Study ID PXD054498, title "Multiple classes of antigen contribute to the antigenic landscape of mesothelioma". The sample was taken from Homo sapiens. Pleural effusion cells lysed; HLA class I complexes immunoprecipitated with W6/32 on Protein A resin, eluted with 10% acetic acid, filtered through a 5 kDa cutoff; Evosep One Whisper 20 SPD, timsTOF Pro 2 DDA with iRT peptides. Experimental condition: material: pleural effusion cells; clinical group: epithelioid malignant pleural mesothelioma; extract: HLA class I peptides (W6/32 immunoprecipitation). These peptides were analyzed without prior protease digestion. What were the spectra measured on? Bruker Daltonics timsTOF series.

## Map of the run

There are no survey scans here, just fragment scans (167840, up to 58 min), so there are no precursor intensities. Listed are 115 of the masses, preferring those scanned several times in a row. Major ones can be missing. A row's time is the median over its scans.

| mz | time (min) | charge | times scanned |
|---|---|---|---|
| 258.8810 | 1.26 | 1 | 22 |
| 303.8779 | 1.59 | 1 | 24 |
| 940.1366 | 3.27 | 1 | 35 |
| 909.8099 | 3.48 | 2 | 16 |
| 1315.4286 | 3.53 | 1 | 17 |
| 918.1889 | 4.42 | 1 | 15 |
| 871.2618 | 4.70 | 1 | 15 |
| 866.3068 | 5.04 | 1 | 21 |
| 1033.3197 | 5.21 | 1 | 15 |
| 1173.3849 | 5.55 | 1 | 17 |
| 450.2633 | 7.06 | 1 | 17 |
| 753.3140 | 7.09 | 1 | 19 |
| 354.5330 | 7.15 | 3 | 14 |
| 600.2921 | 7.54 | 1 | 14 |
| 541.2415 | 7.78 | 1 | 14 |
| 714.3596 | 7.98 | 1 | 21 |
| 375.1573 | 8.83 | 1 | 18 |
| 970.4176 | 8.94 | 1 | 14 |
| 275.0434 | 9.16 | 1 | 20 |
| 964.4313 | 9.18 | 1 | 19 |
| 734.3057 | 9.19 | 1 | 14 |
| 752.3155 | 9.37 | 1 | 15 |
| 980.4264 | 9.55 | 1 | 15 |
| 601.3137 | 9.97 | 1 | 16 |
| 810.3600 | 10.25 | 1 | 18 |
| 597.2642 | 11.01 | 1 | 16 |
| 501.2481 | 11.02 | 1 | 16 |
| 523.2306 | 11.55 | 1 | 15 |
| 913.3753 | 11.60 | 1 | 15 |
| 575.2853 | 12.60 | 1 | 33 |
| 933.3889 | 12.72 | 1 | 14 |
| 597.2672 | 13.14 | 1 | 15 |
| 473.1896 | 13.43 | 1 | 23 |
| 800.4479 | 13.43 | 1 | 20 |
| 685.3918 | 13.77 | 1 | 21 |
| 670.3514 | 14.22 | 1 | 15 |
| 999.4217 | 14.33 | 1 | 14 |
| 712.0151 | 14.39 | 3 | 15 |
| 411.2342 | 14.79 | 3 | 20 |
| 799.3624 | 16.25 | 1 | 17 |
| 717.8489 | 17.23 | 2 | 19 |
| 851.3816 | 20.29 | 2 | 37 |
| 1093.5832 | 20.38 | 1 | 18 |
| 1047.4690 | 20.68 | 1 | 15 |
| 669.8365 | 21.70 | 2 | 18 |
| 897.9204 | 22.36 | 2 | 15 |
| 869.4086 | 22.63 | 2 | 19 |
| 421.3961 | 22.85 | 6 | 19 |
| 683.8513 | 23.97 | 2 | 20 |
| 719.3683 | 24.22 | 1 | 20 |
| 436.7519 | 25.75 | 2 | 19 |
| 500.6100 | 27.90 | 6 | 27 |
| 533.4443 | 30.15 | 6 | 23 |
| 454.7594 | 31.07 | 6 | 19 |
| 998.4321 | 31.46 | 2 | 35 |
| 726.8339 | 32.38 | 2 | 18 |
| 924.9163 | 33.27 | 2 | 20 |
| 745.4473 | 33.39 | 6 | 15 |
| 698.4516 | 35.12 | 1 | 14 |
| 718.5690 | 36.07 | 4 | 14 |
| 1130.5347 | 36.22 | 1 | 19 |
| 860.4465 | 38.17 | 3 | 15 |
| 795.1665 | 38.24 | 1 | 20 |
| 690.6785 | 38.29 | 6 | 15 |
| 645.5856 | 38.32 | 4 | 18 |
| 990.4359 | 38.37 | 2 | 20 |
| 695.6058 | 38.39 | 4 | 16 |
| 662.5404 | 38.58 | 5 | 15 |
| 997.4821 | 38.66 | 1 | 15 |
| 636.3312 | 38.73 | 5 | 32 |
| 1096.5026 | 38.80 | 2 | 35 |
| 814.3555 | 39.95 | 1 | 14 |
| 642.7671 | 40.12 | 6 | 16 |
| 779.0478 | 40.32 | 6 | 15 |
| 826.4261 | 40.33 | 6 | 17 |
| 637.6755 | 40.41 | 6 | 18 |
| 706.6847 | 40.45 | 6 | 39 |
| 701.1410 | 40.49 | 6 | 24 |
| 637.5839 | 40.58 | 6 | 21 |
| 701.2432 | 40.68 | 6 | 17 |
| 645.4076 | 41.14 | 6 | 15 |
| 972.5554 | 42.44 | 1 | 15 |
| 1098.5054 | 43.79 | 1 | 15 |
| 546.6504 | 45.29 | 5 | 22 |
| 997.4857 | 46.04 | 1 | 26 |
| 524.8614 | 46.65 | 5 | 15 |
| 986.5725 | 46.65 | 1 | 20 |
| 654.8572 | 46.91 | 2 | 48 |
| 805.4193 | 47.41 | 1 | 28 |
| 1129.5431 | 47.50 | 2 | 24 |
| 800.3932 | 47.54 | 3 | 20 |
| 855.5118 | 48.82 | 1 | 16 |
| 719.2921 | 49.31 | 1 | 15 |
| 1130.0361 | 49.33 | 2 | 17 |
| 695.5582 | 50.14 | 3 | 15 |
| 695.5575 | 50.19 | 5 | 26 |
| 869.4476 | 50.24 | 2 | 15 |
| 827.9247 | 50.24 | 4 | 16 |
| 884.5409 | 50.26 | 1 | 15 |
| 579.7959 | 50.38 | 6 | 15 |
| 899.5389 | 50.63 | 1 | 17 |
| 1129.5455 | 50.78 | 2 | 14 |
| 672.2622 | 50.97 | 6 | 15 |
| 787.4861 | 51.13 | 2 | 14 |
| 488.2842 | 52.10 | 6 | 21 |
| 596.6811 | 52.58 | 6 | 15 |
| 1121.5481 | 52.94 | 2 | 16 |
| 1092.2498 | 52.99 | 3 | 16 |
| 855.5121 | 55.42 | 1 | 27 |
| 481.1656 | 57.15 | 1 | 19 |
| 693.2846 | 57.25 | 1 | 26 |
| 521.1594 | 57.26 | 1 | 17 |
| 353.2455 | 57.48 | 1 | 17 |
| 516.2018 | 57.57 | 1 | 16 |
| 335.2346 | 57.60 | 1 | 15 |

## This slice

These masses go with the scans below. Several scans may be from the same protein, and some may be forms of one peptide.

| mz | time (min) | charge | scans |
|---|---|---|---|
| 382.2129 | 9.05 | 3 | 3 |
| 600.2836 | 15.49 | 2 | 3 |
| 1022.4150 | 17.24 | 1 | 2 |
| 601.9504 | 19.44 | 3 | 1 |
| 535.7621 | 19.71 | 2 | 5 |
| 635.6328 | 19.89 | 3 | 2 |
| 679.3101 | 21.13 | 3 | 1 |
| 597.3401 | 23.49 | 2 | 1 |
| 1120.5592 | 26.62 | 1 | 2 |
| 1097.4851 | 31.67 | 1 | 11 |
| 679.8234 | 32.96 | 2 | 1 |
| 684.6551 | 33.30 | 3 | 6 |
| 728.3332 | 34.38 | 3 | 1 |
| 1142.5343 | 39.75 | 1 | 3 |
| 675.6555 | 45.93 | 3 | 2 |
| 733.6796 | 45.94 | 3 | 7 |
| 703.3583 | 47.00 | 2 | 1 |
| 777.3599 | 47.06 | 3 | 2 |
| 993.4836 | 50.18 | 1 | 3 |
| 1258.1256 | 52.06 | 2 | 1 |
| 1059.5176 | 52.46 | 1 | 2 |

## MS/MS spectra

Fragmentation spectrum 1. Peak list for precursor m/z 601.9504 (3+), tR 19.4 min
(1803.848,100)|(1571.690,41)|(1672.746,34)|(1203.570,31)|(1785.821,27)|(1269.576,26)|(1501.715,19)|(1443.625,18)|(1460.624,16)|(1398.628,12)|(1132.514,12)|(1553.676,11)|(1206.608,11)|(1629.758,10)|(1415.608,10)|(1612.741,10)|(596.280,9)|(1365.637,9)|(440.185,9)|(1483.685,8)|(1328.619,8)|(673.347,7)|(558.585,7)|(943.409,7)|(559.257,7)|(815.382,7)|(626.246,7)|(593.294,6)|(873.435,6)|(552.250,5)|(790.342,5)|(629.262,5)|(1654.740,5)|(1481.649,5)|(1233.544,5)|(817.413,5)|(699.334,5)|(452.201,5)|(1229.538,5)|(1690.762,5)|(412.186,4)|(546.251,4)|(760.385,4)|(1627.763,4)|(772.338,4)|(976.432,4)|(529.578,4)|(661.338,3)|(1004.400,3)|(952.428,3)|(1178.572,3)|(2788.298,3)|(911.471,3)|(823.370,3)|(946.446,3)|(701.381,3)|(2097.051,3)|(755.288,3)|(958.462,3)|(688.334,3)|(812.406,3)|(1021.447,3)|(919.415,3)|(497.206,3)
Possible identities:
* SSGAHGEEGSARMWKTL (99%)
Peaks accounted for: 1803.848 is precursor; 1571.690 is b15; 1672.746 is b16; 1501.715 is y13; 1553.676 is b15-H2O; 1629.758 is y15; 1612.741 is y15-NH3; 596.280 is precursor-NH3 3+; 440.185 is b5; 1483.685 is y13-H2O; 815.382 is y15 2+; 626.246 is b7; 629.262 is b13 2+; 1654.740 is b16-H2O; 412.186 is a5; 661.338 is y5-NH3; 1178.572 is y10; 755.288 is b8; 497.206 is b6

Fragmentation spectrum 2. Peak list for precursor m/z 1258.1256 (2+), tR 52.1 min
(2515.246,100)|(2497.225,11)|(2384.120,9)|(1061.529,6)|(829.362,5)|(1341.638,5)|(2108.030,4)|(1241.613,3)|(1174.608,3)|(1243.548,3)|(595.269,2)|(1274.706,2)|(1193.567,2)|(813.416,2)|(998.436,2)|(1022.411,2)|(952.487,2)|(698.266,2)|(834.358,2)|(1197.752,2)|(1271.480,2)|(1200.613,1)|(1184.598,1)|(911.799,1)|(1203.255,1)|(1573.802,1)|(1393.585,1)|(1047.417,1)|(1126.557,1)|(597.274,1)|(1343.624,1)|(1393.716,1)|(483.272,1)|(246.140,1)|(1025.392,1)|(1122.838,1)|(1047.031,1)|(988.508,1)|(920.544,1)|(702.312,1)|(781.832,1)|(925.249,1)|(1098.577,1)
Possible identities:
* LSQNQGGKTFIVGDQISFADYNL (90%)
Peaks accounted for: 2515.246 is precursor; 2384.120 is b22; 1061.529 is b10; 829.362 is y7; 1341.638 is y12; 1174.608 is b11; 595.269 is y5; 813.416 is b8; 952.487 is b18-NH3 2+; 1573.802 is b15; 1126.557 is b21-H2O 2+; 246.140 is y2

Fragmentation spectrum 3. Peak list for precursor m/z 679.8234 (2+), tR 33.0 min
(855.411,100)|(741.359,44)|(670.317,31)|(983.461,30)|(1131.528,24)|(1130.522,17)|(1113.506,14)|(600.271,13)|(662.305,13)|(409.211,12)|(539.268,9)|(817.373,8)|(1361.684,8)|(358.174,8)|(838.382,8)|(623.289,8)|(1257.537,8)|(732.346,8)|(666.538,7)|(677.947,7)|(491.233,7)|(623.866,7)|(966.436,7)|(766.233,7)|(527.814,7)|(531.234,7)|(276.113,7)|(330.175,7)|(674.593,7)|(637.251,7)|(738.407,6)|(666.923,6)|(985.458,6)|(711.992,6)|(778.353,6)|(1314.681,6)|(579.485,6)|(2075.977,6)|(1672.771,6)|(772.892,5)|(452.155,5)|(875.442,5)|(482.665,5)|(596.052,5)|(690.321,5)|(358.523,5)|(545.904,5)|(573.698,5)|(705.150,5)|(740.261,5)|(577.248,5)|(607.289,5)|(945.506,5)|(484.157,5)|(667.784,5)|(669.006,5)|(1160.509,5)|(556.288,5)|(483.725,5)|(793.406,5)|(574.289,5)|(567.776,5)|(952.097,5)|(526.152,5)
Possible identities:
* EVFQNANFRSF (99%)
Peaks accounted for: 855.411 is y7; 741.359 is y6; 670.317 is y5; 983.461 is y8; 1131.528 is y9 isotope; 1130.522 is y9; 1113.506 is y9-NH3; 600.271 is b5-H2O; 409.211 is y3; 539.268 is y4-NH3; 358.174 is b3-H2O; 838.382 is y7-NH3; 966.436 is y8-NH3; 556.288 is y4; 483.725 is y8-NH3 2+

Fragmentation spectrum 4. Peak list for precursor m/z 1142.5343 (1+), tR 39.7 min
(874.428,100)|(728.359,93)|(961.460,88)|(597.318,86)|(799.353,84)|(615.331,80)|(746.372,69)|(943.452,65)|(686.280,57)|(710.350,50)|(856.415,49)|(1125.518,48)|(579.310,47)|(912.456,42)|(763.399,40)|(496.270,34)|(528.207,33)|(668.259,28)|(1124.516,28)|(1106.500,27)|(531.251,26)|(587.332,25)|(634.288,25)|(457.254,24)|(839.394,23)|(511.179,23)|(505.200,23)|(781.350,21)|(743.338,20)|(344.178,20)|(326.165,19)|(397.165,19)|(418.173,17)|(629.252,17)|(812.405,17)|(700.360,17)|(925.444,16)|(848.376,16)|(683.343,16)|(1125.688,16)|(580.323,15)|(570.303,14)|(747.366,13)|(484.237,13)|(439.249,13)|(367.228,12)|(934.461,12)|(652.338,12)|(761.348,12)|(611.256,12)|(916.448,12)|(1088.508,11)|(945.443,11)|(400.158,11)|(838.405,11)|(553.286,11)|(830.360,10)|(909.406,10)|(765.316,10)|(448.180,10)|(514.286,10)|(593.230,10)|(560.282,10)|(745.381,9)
Possible identities:
* ETLLGTMQSY (99%)
Peaks accounted for: 874.428 is b8; 728.359 is b7-H2O; 961.460 is b9; 597.318 is b6-H2O; 799.353 is y7; 615.331 is b6; 746.372 is b7; 943.452 is b9-H2O; 686.280 is y6; 856.415 is b8-H2O; 1125.518 is precursor-NH3; 912.456 is y8; 496.270 is b5-H2O; 528.207 is y4; 668.259 is y6-H2O; 1124.516 is precursor-H2O; 587.332 is a6; 457.254 is b4; 781.350 is y7-H2O; 344.178 is b3; 397.165 is y3; 418.173 is GTMQ internal; 629.252 is y5; 747.366 is b7 isotope; 611.256 is y5-H2O; 448.180 is TMQS internal; 514.286 is b5

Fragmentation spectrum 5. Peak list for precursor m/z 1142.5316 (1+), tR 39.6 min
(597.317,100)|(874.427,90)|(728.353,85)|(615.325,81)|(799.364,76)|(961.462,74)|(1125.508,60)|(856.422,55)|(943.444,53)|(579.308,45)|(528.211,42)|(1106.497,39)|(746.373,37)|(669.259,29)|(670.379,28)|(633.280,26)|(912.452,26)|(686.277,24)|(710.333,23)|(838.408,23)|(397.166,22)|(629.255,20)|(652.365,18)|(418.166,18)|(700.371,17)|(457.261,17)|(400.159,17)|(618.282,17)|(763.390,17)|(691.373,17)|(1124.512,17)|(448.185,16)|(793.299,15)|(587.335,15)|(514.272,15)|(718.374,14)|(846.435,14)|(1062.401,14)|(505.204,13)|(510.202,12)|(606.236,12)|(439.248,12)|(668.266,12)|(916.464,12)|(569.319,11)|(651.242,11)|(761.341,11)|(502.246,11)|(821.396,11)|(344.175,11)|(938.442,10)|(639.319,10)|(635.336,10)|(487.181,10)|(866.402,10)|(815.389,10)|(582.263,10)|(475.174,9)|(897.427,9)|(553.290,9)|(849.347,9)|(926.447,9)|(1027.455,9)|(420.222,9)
The same precursor as scan 4 and at about the same time. Shared peaks include scan 4's b8, b9, y3, y4, y5, y6, y7 and y8.
Possible identities:
* ETLLGTMQSY (99%)
Peaks accounted for: 597.317 is b6-H2O; 874.427 is b8; 728.353 is b7-H2O; 615.325 is b6; 799.364 is y7; 961.462 is b9; 1125.508 is precursor-NH3; 856.422 is b8-H2O; 943.444 is b9-H2O; 528.211 is y4; 746.373 is b7; 669.259 is y6-NH3; 912.452 is y8; 686.277 is y6; 397.166 is y3; 629.255 is y5; 418.166 is GTMQ internal; 457.261 is b4; 1124.512 is precursor-H2O; 448.185 is TMQS internal; 587.335 is a6; 514.272 is b5; 718.374 is a7; 846.435 is a8; 510.202 is y4-H2O; 668.266 is y6-H2O; 344.175 is b3

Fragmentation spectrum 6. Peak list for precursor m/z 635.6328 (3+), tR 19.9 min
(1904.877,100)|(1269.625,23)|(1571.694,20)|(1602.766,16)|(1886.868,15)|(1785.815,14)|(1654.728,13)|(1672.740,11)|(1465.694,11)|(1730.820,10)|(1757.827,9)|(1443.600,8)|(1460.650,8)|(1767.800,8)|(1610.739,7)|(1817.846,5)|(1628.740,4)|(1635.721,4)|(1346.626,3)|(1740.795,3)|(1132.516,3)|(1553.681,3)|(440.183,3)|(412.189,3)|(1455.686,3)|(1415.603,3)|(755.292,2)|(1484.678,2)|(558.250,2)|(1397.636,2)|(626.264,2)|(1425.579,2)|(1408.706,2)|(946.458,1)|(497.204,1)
Against scan 1, this peptide measures about 101.05 Da heavier. Recurring here: that scan's b5, b6, b8, b15 and b16. Shifted by that mass: scan 1's y13 to 1602.766 (y14 here), y15 to 1730.820 (y16 here).
Possible identities:
* SSGAHGEEGSARMWKTLT (99%)
Peaks accounted for: 1904.877 is precursor; 1571.694 is b15; 1602.766 is y14; 1785.815 is b17; 1654.728 is b16-H2O; 1672.740 is b16; 1465.694 is y13; 1730.820 is y16; 1757.827 is a17; 1443.600 is b14; 1767.800 is b17-H2O; 1817.846 is y17; 1553.681 is b15-H2O; 440.183 is b5; 412.189 is a5; 1415.603 is a14; 755.292 is b8; 1425.579 is b14-H2O; 1408.706 is y12; 497.204 is b6

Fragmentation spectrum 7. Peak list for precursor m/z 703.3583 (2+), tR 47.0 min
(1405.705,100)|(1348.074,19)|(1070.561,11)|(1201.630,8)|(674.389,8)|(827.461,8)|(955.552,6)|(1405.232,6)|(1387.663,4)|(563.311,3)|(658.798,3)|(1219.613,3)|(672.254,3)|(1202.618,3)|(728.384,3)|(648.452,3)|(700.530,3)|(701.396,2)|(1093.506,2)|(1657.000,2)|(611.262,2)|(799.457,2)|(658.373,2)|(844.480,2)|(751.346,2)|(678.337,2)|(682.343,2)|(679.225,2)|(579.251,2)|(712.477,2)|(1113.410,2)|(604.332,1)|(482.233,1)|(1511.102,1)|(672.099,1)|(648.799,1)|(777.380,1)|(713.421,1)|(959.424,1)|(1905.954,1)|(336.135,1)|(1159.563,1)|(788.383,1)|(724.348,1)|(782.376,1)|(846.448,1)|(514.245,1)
Possible identities:
* DEIRTLVKDMW (99%)
Peaks accounted for: 1405.705 is precursor; 1070.561 is b9; 1201.630 is b10; 827.461 is b7; 955.552 is b8; 1202.618 is b10 isotope; 728.384 is b6; 799.457 is a7; 678.337 is y5; 579.251 is y4; 336.135 is y2; 514.245 is b4

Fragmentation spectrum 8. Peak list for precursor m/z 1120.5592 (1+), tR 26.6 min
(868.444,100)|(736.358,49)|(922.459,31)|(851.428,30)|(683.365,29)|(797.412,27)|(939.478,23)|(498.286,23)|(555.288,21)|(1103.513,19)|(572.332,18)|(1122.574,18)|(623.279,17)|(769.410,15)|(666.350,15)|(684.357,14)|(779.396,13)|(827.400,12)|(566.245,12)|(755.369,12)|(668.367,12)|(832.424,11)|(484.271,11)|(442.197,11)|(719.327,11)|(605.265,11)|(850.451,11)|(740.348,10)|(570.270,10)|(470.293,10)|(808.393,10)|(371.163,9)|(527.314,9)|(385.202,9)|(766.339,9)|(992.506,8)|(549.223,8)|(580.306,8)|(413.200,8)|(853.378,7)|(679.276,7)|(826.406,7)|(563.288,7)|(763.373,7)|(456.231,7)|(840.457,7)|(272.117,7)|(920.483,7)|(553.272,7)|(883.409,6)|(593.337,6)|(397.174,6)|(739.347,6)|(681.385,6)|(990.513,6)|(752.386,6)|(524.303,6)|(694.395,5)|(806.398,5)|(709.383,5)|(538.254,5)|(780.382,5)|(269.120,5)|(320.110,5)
Possible identities:
* AEAILGQNAAY (99%)
Peaks accounted for: 868.444 is b9; 736.358 is y7; 922.459 is b10-NH3; 851.428 is b9-NH3; 683.365 is b7; 797.412 is b8; 939.478 is b10; 498.286 is b5; 1103.513 is precursor-NH3; 623.279 is y6; 769.410 is a8; 666.350 is b7-NH3; 684.357 is b7 isotope; 779.396 is b8-H2O; 566.245 is y5; 832.424 is y8-NH3; 719.327 is y7-NH3; 850.451 is b9-H2O; 470.293 is a5; 371.163 is GQNA internal; 385.202 is b4; 549.223 is y5-NH3; 840.457 is a9; 272.117 is b3; 920.483 is y9; 780.382 is b8-NH3

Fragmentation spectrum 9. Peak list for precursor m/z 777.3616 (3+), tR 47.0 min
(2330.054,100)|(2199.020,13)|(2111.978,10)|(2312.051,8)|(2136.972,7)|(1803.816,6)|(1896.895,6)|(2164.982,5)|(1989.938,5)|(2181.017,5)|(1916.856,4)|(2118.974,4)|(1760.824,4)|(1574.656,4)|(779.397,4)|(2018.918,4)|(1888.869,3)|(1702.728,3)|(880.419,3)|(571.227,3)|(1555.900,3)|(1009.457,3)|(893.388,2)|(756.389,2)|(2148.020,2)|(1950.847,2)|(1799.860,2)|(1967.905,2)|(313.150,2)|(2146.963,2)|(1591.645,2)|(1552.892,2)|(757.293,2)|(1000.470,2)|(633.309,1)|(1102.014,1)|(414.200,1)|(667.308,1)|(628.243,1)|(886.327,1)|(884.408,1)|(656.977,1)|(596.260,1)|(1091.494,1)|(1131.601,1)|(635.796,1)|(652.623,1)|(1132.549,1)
Possible identities:
* MSSGAHGEEGSARMWKTLTFF (99%)
Peaks accounted for: 2330.054 is precursor; 2199.020 is y20; 2111.978 is y19; 2136.972 is a20; 1896.895 is y16; 2164.982 is b20; 2181.017 is y20-H2O; 1916.856 is b18; 1574.656 is b15; 1888.869 is a18; 1702.728 is b16; 880.419 is y15 2+; 571.227 is b6; 1009.457 is b19 2+; 893.388 is b17-H2O 2+; 1967.905 is y17; 313.150 is y2; 2146.963 is b20-H2O; 757.293 is b8; 1000.470 is b19-H2O 2+; 414.200 is y3; 628.243 is b7; 886.327 is b9; 1091.494 is y20-NH3 2+

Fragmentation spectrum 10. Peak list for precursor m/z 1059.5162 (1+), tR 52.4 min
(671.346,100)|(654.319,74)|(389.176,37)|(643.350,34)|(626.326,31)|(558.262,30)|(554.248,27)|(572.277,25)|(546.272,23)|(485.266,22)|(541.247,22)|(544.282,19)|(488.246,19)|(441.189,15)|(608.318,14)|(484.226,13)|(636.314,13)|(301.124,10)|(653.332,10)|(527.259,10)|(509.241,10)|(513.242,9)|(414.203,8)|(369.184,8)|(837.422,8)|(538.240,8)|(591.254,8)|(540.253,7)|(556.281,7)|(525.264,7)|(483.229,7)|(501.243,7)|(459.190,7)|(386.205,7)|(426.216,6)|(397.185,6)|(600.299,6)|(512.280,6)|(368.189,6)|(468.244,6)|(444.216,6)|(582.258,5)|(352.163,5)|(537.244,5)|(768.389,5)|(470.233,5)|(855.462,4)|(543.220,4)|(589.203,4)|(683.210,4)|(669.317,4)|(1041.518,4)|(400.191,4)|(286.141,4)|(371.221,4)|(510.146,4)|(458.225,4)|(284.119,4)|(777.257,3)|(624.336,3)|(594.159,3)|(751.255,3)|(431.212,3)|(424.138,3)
Possible identities:
* WNISAVPSW (99%)
Peaks accounted for: 671.346 is b6; 654.319 is b6-NH3; 389.176 is y3; 643.350 is a6; 554.248 is b5-H2O; 572.277 is b5; 544.282 is a5; 488.246 is y4; 484.226 is b4-NH3; 301.124 is b2; 653.332 is b6-H2O; 414.203 is b3; 837.422 is b8-H2O; 483.229 is b4-H2O; 501.243 is b4; 386.205 is a3; 768.389 is b7; 470.233 is y4-H2O; 1041.518 is precursor-H2O; 371.221 is ISAV internal

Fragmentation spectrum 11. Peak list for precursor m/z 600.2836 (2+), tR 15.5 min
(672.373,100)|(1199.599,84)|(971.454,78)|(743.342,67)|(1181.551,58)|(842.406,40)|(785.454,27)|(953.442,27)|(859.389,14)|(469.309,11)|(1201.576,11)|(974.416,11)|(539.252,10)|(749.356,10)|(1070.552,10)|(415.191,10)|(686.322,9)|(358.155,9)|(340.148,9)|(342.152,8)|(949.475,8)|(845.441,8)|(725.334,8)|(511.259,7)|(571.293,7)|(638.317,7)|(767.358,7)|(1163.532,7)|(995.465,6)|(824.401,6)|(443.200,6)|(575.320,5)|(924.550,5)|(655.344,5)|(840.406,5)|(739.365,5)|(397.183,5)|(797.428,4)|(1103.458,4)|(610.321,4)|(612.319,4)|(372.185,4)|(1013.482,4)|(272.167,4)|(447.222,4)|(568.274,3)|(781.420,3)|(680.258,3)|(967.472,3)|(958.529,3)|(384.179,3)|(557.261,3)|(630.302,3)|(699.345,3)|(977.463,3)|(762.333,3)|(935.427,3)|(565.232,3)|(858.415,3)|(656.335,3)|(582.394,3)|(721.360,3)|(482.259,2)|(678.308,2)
Possible identities:
* EVEVGDKTHW (99%)
Peaks accounted for: 971.454 is y8; 743.342 is y6; 842.406 is y7; 953.442 is y8-H2O; 686.322 is y5; 358.155 is b3; 340.148 is b3-H2O; 342.152 is y2; 725.334 is y6-H2O; 571.293 is y4; 995.465 is b9; 824.401 is y7-H2O; 443.200 is y3; 840.406 is b8-H2O; 739.365 is b7-H2O; 967.472 is a9; 977.463 is b9-H2O; 858.415 is b8

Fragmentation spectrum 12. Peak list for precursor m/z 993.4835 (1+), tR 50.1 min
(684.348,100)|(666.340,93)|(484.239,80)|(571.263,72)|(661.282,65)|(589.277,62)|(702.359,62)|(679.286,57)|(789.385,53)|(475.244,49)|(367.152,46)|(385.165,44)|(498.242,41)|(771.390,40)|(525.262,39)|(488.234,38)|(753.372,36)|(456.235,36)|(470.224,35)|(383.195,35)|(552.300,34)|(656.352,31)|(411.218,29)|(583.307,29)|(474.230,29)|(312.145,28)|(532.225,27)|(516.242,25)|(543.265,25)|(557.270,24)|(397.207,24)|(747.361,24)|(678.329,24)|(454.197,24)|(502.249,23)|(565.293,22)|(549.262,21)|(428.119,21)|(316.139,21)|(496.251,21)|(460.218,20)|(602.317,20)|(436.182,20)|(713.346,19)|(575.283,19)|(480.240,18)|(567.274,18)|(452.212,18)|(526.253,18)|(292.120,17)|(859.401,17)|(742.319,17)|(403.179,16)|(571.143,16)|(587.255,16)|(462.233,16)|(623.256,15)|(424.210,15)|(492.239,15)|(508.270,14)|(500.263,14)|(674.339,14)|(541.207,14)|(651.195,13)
Possible identities:
* DLSSVSLSW (98%)
Peaks accounted for: 684.348 is b7-H2O; 484.239 is b5-H2O; 571.263 is b6-H2O; 589.277 is b6; 702.359 is b7; 789.385 is b8; 385.165 is b4-H2O; 771.390 is b8-H2O; 474.230 is y4-H2O; 747.361 is y7-H2O; 678.329 is y6; 502.249 is b5; 316.139 is b3; 292.120 is y2; 403.179 is b4; 492.239 is y4

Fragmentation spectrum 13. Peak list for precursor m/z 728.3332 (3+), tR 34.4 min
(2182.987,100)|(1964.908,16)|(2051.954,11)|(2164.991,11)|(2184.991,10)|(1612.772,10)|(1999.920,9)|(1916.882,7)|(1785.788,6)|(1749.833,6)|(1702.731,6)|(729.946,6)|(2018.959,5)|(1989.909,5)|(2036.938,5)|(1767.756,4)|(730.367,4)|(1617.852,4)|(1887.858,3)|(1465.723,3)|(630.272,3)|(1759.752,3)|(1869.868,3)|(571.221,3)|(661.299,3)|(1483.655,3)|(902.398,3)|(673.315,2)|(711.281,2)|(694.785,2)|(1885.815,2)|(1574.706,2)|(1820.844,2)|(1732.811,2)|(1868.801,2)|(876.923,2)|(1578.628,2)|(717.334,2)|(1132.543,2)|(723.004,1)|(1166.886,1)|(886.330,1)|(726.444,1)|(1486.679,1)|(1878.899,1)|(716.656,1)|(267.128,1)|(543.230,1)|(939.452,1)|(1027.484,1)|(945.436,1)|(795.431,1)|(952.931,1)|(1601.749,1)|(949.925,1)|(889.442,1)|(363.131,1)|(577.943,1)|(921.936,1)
Against scan 9, this peptide measures about 147.09 Da lighter. Recurring here: scan 9's b6, b9, b16 and b18. Shifted by that mass: scan 9's y16 to 1749.833 (y15 here), y17 to 1820.844 (y16 here), y19 to 1964.908 (y18 here), y20 to 2051.954 (y19 here).
Possible identities:
* MSSGAHGEEGSARMWKTLTF (99%)
Peaks accounted for: 2182.987 is precursor; 1964.908 is y18; 2051.954 is y19; 1612.772 is y14; 1999.920 is b19-H2O; 1916.882 is b18; 1785.788 is b17-H2O; 1749.833 is y15; 1702.731 is b16; 571.221 is b6; 902.398 is b17 2+; 694.785 is b14 2+; 1820.844 is y16; 1732.811 is y15-NH3; 886.330 is b9; 267.128 is y2; 543.230 is a6; 939.452 is y17 2+; 795.431 is y6; 949.925 is b18-H2O 2+; 363.131 is b4

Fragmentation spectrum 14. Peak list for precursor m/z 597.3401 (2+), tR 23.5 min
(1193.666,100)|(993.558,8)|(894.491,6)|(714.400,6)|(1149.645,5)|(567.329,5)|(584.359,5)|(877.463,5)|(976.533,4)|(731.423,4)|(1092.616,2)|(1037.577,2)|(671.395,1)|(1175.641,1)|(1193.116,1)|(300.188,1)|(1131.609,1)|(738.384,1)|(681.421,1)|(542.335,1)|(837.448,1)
Possible identities:
* TVVYFPVRGR (99%)
Peaks accounted for: 1193.666 is precursor; 993.558 is y8; 894.491 is y7; 714.400 is y6-NH3; 567.329 is y5-NH3; 584.359 is y5; 877.463 is y7-NH3; 976.533 is y8-NH3; 731.423 is y6; 1092.616 is y9; 300.188 is b3

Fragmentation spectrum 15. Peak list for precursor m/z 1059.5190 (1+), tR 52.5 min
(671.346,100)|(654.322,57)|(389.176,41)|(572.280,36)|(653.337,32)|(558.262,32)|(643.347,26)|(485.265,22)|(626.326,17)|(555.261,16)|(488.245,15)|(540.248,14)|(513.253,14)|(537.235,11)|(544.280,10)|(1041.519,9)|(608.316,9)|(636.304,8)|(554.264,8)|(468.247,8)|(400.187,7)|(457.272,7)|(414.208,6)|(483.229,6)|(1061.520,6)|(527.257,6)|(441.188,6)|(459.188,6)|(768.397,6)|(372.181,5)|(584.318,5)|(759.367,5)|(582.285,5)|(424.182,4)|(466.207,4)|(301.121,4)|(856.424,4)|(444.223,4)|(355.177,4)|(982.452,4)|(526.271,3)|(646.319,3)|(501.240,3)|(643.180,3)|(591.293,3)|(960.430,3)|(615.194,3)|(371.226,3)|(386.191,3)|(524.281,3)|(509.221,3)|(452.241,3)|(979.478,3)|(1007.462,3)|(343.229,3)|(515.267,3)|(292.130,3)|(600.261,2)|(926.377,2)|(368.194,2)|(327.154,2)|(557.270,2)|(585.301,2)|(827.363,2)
The same precursor as scan 10 and at about the same time. Recurring here: that scan's b2, b3, b4, b5, b6, b7, y3 and y4.
Possible identities:
* WNISAVPSW (99%)
Peaks accounted for: 671.346 is b6; 654.322 is b6-NH3; 389.176 is y3; 572.280 is b5; 653.337 is b6-H2O; 643.347 is a6; 555.261 is b5-NH3; 488.245 is y4; 544.280 is a5; 1041.519 is precursor-H2O; 554.264 is b5-H2O; 414.208 is b3; 483.229 is b4-H2O; 768.397 is b7; 301.121 is b2; 856.424 is y8-NH3; 646.319 is y6; 501.240 is b4; 371.226 is ISAV internal; 292.130 is y2

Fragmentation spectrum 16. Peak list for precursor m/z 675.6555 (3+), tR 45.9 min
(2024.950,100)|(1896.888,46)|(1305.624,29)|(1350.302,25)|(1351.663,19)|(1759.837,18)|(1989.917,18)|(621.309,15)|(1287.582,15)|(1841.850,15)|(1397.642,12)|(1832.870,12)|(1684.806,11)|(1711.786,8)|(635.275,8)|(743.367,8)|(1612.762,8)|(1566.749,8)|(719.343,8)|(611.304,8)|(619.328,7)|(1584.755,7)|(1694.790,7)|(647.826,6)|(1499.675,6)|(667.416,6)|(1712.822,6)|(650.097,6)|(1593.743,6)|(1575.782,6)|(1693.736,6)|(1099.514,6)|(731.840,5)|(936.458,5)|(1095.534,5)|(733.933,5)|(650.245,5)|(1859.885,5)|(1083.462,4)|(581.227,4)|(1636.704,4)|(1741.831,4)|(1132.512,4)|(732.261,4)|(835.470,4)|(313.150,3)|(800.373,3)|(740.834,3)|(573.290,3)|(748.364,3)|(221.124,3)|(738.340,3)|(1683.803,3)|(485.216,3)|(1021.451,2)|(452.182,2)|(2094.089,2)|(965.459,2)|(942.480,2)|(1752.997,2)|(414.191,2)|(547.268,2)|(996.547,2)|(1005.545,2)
Against scan 9, this peptide measures about 305.12 Da lighter. Recurring here: scan 9's y2, y3 and y16. Shifted by that mass: scan 9's b8 to 452.182 (b5 here), b20 to 1859.885 (b17 here).
Possible identities:
* GAHGEEGSARMWKTLTFF (99%)
Peaks accounted for: 2024.950 is precursor; 1896.888 is y16; 1759.837 is y15; 1841.850 is b17-H2O; 1397.642 is b13; 1684.806 is y14-H2O; 635.275 is b12 2+; 1694.790 is b16-H2O; 1712.822 is b16; 1593.743 is b15-H2O; 1859.885 is b17; 1083.462 is b11; 581.227 is b6; 1741.831 is y15-H2O; 313.150 is y2; 740.834 is b14-H2O 2+; 452.182 is b5; 942.480 is y7; 414.191 is y3; 547.268 is MWKT internal

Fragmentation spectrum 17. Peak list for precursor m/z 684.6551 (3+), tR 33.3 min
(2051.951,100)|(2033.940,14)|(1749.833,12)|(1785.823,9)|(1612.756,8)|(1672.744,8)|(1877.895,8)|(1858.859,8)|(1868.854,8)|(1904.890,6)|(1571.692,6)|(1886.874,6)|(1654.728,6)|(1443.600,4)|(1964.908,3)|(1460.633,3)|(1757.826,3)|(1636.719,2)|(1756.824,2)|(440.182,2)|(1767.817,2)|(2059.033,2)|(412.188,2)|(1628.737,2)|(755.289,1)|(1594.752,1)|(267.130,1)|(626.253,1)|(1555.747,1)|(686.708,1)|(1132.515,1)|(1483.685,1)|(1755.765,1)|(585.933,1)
Compared with scan 13, the neutral mass is about 131.03 Da lighter. The peaks in common include that scan's y2, y14, y15 and y18. Moved by the same mass: scan 13's b6 to 440.182 (b5 here), b9 to 755.289 (b8 here), b16 to 1571.692 (b15 here), b18 to 1785.823 (b17 here).
Possible identities:
* SSGAHGEEGSARMWKTLTF (99%)
Peaks accounted for: 2051.951 is precursor; 1749.833 is y15; 1785.823 is b17; 1612.756 is y14; 1672.744 is b16; 1877.895 is y17; 1858.859 is a18; 1868.854 is b18-H2O; 1571.692 is b15; 1886.874 is b18; 1654.728 is b16-H2O; 1443.600 is b14; 1964.908 is y18; 1757.826 is a17; 440.182 is b5; 1767.817 is b17-H2O; 412.188 is a5; 755.289 is b8; 1594.752 is y14-H2O; 267.130 is y2; 626.253 is b7; 1555.747 is y13

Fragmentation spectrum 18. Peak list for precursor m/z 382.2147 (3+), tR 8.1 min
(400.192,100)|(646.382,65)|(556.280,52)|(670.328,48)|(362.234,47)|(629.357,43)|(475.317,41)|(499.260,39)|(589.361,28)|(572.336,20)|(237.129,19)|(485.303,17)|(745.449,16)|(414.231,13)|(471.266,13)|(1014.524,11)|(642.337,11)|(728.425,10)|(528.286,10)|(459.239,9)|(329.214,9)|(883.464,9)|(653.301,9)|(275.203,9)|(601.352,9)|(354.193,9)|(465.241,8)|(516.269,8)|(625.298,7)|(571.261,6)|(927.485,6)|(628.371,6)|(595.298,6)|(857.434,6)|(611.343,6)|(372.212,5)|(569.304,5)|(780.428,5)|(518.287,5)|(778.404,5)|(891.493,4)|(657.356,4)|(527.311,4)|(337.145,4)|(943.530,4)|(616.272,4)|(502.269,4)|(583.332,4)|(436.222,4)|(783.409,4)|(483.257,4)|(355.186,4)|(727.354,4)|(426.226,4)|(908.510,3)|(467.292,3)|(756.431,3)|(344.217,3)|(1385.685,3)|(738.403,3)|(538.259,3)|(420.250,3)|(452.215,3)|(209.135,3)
Possible identities:
* HVYVGNISKK (99%)
Peaks accounted for: 400.192 is b3; 646.382 is y6; 556.280 is b5; 670.328 is b6; 362.234 is y3; 629.357 is y6-NH3; 475.317 is y4; 499.260 is b4; 589.361 is y5; 572.336 is y5-NH3; 237.129 is b2; 745.449 is y7; 471.266 is a4; 642.337 is a6; 728.425 is y7-NH3; 528.286 is a5; 329.214 is ISK internal; 653.301 is b6-NH3; 275.203 is y2; 628.371 is y6-H2O; 891.493 is y8-NH3; 783.409 is b7; 908.510 is y8; 209.135 is a2

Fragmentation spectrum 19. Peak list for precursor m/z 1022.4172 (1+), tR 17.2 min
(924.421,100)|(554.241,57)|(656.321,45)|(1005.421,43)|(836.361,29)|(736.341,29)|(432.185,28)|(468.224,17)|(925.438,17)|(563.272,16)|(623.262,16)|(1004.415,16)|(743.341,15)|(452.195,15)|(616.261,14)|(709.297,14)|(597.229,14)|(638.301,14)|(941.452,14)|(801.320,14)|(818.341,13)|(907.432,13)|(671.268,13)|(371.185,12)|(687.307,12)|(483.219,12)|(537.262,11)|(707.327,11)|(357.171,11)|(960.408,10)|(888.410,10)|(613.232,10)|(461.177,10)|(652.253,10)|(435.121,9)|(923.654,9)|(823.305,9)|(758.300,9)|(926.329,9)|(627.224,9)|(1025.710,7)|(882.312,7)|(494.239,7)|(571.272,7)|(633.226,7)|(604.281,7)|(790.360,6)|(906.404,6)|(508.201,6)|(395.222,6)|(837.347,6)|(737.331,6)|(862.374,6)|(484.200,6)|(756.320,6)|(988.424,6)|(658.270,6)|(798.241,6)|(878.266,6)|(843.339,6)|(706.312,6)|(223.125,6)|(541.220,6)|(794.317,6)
Possible identities:
* GEEGSARMW (90%)
Peaks accounted for: 1005.421 is precursor-NH3; 836.361 is y7; 563.272 is y4; 1004.415 is precursor-H2O; 801.320 is b8-NH3; 818.341 is b8; 687.307 is b7; 707.327 is y6

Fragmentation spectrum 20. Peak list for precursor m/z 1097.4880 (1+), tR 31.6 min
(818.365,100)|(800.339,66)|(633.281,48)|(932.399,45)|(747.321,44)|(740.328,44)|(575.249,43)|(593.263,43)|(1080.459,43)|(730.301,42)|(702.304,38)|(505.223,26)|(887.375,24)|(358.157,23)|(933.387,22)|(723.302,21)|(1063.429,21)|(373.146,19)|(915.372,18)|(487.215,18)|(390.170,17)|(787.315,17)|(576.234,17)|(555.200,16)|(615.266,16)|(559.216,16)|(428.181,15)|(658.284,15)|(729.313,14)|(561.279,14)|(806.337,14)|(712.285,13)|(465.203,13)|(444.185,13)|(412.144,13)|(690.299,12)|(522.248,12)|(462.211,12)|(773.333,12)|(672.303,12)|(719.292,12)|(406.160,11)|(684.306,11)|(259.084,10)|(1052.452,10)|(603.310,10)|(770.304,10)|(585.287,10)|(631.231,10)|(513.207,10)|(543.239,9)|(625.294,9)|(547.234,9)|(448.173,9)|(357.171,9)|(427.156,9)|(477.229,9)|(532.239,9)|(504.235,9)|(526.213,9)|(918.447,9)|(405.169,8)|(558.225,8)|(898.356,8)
Possible identities:
* EEVFQNANF (99%)
Peaks accounted for: 818.365 is b7; 633.281 is b5; 932.399 is b8; 747.321 is b6; 740.328 is y6; 593.263 is y5; 1080.459 is precursor-NH3; 730.301 is b6-NH3; 505.223 is b4; 358.157 is b3; 933.387 is b8 isotope; 723.302 is y6-NH3; 915.372 is b8-NH3; 487.215 is b4-H2O; 390.170 is FQN internal; 576.234 is y5-NH3; 615.266 is b5-H2O; 428.181 is QNAN internal; 729.313 is b6-H2O; 465.203 is y4; 448.173 is y4-NH3; 477.229 is a4; 504.235 is EVFQ internal

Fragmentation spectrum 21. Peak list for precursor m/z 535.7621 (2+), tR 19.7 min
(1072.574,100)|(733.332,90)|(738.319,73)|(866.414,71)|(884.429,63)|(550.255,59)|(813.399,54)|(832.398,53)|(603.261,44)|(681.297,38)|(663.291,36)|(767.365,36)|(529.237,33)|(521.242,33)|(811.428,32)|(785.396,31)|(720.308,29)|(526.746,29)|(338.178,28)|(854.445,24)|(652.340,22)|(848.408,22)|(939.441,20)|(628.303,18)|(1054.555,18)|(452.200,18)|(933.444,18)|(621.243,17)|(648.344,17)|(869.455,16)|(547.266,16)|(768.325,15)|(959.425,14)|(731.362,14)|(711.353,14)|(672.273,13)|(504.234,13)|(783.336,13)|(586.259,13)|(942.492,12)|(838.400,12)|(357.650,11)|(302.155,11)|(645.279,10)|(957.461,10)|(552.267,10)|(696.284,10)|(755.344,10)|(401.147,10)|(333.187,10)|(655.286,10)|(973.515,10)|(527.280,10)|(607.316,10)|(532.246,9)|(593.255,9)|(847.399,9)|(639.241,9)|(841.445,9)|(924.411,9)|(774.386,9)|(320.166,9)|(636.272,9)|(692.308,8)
Possible identities:
* HTVPDMGKW (90%)
Peaks accounted for: 733.332 is y6; 738.319 is b7; 866.414 is b8; 550.255 is b5; 832.398 is y7; 681.297 is b6; 663.291 is b6-H2O; 529.237 is PDMGK internal; 521.242 is y4; 720.308 is b7-H2O; 526.746 is precursor-H2O 2+; 338.178 is b3; 848.408 is b8-H2O; 933.444 is y8; 504.234 is y4-NH3; 401.147 is PDMG internal; 333.187 is y2; 532.246 is b5-H2O; 320.166 is b3-H2O; 636.272 is y5

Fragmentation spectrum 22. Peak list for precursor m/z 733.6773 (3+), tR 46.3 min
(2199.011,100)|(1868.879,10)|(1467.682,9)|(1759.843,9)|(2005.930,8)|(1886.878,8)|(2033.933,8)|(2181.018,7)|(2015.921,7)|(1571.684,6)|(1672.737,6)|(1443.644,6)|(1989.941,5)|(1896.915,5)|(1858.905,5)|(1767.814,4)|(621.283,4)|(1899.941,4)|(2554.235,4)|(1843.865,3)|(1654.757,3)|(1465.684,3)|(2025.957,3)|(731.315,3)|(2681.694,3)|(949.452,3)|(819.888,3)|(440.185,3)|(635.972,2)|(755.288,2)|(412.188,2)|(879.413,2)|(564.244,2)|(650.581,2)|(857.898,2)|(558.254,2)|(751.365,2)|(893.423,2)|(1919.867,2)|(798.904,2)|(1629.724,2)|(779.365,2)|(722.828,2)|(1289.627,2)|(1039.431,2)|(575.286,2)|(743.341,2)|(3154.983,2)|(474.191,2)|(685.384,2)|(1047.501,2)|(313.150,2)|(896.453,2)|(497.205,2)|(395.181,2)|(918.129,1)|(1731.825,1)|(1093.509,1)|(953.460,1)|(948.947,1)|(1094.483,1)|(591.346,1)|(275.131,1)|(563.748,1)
Compared with scan 9, this peptide measures about 131.05 Da lighter. Recurring here: that scan's y2 and y16. Shifted by that mass: scan 9's b6 to 440.185 (b5 here), b9 to 755.288 (b8 here), b16 to 1571.684 (b15 here), b20 to 2033.933 (b19 here).
Possible identities:
* SSGAHGEEGSARMWKTLTFF (99%)
Peaks accounted for: 2199.011 is precursor; 1868.879 is b18-H2O; 1759.843 is y15; 2005.930 is a19; 1886.878 is b18; 2033.933 is b19; 2015.921 is b19-H2O; 1571.684 is b15; 1672.737 is b16; 1896.915 is y16; 1767.814 is b17-H2O; 1654.757 is b16-H2O; 949.452 is y16 2+ isotope; 440.185 is b5; 755.288 is b8; 412.188 is a5; 893.423 is b17 2+; 1047.501 is y19-H2O 2+; 313.150 is y2; 497.205 is b6; 948.947 is y16 2+; 563.748 is b12 2+

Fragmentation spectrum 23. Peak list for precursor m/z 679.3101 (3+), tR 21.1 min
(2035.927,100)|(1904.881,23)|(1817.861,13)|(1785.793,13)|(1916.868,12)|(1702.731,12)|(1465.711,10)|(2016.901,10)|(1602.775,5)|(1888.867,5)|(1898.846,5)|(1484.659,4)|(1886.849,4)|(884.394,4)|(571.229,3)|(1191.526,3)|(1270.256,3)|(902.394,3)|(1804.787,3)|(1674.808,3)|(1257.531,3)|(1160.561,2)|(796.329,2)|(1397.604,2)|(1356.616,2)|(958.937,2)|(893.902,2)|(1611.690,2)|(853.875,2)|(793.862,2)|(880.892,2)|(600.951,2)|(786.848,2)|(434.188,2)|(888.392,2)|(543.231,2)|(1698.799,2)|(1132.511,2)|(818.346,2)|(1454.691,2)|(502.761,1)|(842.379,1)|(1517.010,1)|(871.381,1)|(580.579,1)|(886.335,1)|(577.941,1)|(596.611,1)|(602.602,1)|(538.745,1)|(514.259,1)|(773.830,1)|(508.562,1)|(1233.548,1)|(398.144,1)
Relative to scan 6, the neutral mass is about 131.03 Da heavier. Recurring here: that scan's y13, y14 and y17. Moved by the same mass: that scan's b5 to 571.229 (b6 here), b8 to 886.335 (b9 here), b15 to 1702.731 (b16 here), b17 to 1916.868 (b18 here).
Possible identities:
* MSSGAHGEEGSARMWKTLT (99%)
Peaks accounted for: 2035.927 is precursor; 1904.881 is y18; 1817.861 is y17; 1785.793 is b17-H2O; 1916.868 is b18; 1702.731 is b16; 1465.711 is y13; 1602.775 is y14; 1888.867 is a18; 1898.846 is b18-H2O; 1886.849 is y18-H2O; 571.229 is b6; 902.394 is b17 2+; 1257.531 is b13; 958.937 is b18 2+; 543.231 is a6; 886.335 is b9

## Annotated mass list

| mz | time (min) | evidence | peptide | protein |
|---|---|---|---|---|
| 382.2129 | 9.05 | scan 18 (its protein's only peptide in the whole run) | HVYVGNISKK | ICE1 (rests on one peptide) |
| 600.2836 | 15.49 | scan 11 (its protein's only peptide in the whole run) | EVEVGDKTHW | TRIM39 (rests on one peptide) |
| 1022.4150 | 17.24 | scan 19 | GEEGSARMW | COX6A1 |
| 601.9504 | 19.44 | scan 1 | SSGAHGEEGSARMWKTL | COX6A1 |
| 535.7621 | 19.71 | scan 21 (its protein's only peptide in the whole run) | HTVPDMGKW | PTPA (rests on one peptide) |
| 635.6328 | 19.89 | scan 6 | SSGAHGEEGSARMWKTLT | COX6A1 |
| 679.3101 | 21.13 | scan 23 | MSSGAHGEEGSARMWKTLT | COX6A1 |
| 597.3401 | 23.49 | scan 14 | TVVYFPVRGR | GSTP1 |
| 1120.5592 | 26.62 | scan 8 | AEAILGQNAAY | RPA1 |
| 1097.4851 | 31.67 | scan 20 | EEVFQNANF | RPA1 |
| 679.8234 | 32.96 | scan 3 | EVFQNANFRSF | RPA1 |
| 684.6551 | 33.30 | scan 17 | SSGAHGEEGSARMWKTLTF | COX6A1 |
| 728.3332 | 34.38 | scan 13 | MSSGAHGEEGSARMWKTLTF | COX6A1 |
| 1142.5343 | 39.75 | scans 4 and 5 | ETLLGTMQSY | PPRC1 |
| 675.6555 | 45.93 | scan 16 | GAHGEEGSARMWKTLTFF | COX6A1 |
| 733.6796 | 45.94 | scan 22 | SSGAHGEEGSARMWKTLTFF | COX6A1 |
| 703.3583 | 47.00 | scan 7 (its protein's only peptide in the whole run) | DEIRTLVKDMW | GINS2 (rests on one peptide) |
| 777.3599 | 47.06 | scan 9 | MSSGAHGEEGSARMWKTLTFF | COX6A1 |
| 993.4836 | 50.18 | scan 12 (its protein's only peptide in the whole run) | DLSSVSLSW | GON4L (rests on one peptide) |
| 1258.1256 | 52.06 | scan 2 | LSQNQGGKTFIVGDQISFADYNL | GSTP1 |
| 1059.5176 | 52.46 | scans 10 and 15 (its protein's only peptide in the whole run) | WNISAVPSW | PTPA (rests on one peptide) |

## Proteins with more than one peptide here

- Scans 1, 6, 9, 13, 16, 17, 19, 22 and 23: 9 peptides of Cytochrome c oxidase subunit 6A1, mitochondrial (COX6A1, P12074). These scans cover residues 24-44 of its 109 residues.
- Scans 2 and 14: 2 peptides of Glutathione S-transferase P (GSTP1, P09211). These scans cover residues 5-14 and 134-156 of its 210 residues.
- Scans 3, 8 and 20: 3 peptides of Replication protein A 70 kDa DNA-binding subunit (RPA1, P27694). These scans cover residues 536-546 and 559-570 of its 616 residues.
- Scans 10, 15 and 21: 2 peptides of Serine/threonine-protein phosphatase 2A activator (PTPA, Q15257). These scans cover residues 31-39 and 311-319 of its 358 residues.